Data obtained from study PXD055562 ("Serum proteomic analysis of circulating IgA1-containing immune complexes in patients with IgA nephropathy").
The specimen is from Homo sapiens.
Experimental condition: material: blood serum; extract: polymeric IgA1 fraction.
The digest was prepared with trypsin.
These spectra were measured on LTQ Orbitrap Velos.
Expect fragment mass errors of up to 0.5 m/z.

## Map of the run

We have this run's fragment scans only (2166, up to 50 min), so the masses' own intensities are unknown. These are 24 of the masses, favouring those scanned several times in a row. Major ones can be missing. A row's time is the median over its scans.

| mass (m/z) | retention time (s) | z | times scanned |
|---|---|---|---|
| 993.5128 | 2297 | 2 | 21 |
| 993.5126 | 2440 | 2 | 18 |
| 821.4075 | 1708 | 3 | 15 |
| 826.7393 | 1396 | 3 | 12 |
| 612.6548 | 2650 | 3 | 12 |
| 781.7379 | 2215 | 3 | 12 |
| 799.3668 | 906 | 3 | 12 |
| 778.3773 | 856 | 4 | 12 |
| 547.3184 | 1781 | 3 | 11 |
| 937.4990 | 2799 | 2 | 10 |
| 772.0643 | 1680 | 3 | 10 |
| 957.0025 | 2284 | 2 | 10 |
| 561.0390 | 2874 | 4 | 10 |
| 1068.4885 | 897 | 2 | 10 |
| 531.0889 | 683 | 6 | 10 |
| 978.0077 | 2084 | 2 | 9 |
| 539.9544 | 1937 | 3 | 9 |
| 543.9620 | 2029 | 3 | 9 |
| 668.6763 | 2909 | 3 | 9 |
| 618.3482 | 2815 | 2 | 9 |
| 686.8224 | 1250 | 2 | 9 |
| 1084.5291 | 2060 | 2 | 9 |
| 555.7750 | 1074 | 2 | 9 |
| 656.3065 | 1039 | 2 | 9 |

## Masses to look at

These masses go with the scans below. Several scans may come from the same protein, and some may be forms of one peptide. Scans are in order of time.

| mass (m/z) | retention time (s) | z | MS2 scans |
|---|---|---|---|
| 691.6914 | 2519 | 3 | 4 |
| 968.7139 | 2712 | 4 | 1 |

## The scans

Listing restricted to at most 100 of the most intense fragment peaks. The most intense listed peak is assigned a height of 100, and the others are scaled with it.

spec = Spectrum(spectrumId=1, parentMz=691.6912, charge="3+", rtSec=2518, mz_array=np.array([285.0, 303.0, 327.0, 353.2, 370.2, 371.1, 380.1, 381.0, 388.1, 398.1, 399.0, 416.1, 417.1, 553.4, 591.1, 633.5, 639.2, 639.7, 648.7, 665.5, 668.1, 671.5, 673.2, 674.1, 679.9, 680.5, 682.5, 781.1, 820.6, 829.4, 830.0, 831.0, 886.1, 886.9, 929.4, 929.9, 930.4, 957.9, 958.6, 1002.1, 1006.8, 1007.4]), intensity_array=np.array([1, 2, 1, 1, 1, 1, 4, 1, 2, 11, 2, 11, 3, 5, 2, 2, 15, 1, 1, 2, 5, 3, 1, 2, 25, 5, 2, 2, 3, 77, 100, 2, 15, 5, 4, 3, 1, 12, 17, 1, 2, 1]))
Best candidate: GVLFFSTPRTFQEM(ox)IQR
Match confidence: 0.90
Competing matches: none in contention
From: Anaphase-promoting complex subunit 2 (ANAPC2, Q9UJX6)
Peaks accounted for:
  398.1 y3-H2O
  399.0 y3-H2O isotope
  416.1 y3
  674.1 y5-H2O
  829.4 b14++ or y13++
  886.1 b15++
  958.6 y15++

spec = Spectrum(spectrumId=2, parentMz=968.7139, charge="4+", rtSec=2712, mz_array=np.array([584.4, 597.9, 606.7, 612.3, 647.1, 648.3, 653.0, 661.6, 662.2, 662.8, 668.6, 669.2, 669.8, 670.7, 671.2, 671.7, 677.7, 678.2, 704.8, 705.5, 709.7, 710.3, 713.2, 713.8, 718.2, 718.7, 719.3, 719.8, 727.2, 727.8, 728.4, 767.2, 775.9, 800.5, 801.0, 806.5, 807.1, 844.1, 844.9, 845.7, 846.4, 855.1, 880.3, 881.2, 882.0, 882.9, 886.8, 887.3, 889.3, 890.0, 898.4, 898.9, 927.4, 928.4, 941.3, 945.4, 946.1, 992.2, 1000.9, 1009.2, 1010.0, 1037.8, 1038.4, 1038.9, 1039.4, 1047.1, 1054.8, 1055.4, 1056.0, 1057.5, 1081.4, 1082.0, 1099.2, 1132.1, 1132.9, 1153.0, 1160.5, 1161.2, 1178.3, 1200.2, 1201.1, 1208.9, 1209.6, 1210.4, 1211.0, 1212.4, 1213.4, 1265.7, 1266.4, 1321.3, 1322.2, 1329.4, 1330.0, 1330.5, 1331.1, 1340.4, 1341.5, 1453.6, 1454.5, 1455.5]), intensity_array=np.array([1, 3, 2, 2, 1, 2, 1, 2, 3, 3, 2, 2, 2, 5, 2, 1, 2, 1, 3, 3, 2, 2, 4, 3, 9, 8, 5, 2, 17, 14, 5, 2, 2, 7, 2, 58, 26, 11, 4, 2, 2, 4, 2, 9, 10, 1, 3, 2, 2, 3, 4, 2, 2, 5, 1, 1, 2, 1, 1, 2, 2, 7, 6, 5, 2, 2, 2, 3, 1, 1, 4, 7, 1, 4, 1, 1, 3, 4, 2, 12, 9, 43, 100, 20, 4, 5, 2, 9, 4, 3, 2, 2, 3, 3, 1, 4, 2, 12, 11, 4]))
Best candidate: SFNNHRPM(ox)DPEVIAQDIEATM(ox)NSALNELRELER
Match confidence: 0.85
Competing matches: none in contention
From: SLIT-ROBO Rho GTPase-activating protein 2 (SRGAP2, O75044)
Peaks accounted for:
  727.8 b19+++
  927.4 y7-NH3
  1212.4 b10
  1213.4 b10 isotope

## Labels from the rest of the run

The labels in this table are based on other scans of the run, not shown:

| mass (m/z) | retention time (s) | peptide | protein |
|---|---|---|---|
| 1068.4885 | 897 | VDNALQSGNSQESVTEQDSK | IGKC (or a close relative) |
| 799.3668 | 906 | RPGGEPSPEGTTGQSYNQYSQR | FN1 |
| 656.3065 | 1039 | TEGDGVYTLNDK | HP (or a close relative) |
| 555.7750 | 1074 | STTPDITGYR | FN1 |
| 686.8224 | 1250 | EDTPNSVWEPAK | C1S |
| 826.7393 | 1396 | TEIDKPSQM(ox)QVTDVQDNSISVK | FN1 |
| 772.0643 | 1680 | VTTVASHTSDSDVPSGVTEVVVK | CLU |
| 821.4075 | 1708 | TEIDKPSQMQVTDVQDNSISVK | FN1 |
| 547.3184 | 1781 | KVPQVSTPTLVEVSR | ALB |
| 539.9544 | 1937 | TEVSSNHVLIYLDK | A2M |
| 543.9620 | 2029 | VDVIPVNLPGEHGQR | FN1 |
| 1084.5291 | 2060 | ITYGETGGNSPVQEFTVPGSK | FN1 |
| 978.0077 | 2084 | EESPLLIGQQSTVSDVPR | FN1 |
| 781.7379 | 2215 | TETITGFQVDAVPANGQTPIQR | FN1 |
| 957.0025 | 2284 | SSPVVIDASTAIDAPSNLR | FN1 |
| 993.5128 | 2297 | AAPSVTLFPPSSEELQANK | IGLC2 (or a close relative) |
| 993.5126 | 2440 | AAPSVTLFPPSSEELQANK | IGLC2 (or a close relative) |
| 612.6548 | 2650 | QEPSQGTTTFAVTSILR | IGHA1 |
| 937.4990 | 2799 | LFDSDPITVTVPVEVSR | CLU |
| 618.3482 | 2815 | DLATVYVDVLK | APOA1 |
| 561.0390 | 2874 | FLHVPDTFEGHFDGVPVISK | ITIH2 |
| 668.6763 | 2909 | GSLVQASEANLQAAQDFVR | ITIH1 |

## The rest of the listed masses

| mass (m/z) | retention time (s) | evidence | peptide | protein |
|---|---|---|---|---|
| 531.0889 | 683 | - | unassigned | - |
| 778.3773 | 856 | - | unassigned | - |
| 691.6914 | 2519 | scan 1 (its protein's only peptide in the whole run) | GVLFFSTPRTFQEM(ox)IQR | ANAPC2 (rests on one peptide) |
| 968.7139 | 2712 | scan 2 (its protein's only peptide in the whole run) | SFNNHRPM(ox)DPEVIAQDIEATM(ox)NSALNELRELER | SRGAP2 (rests on one peptide) |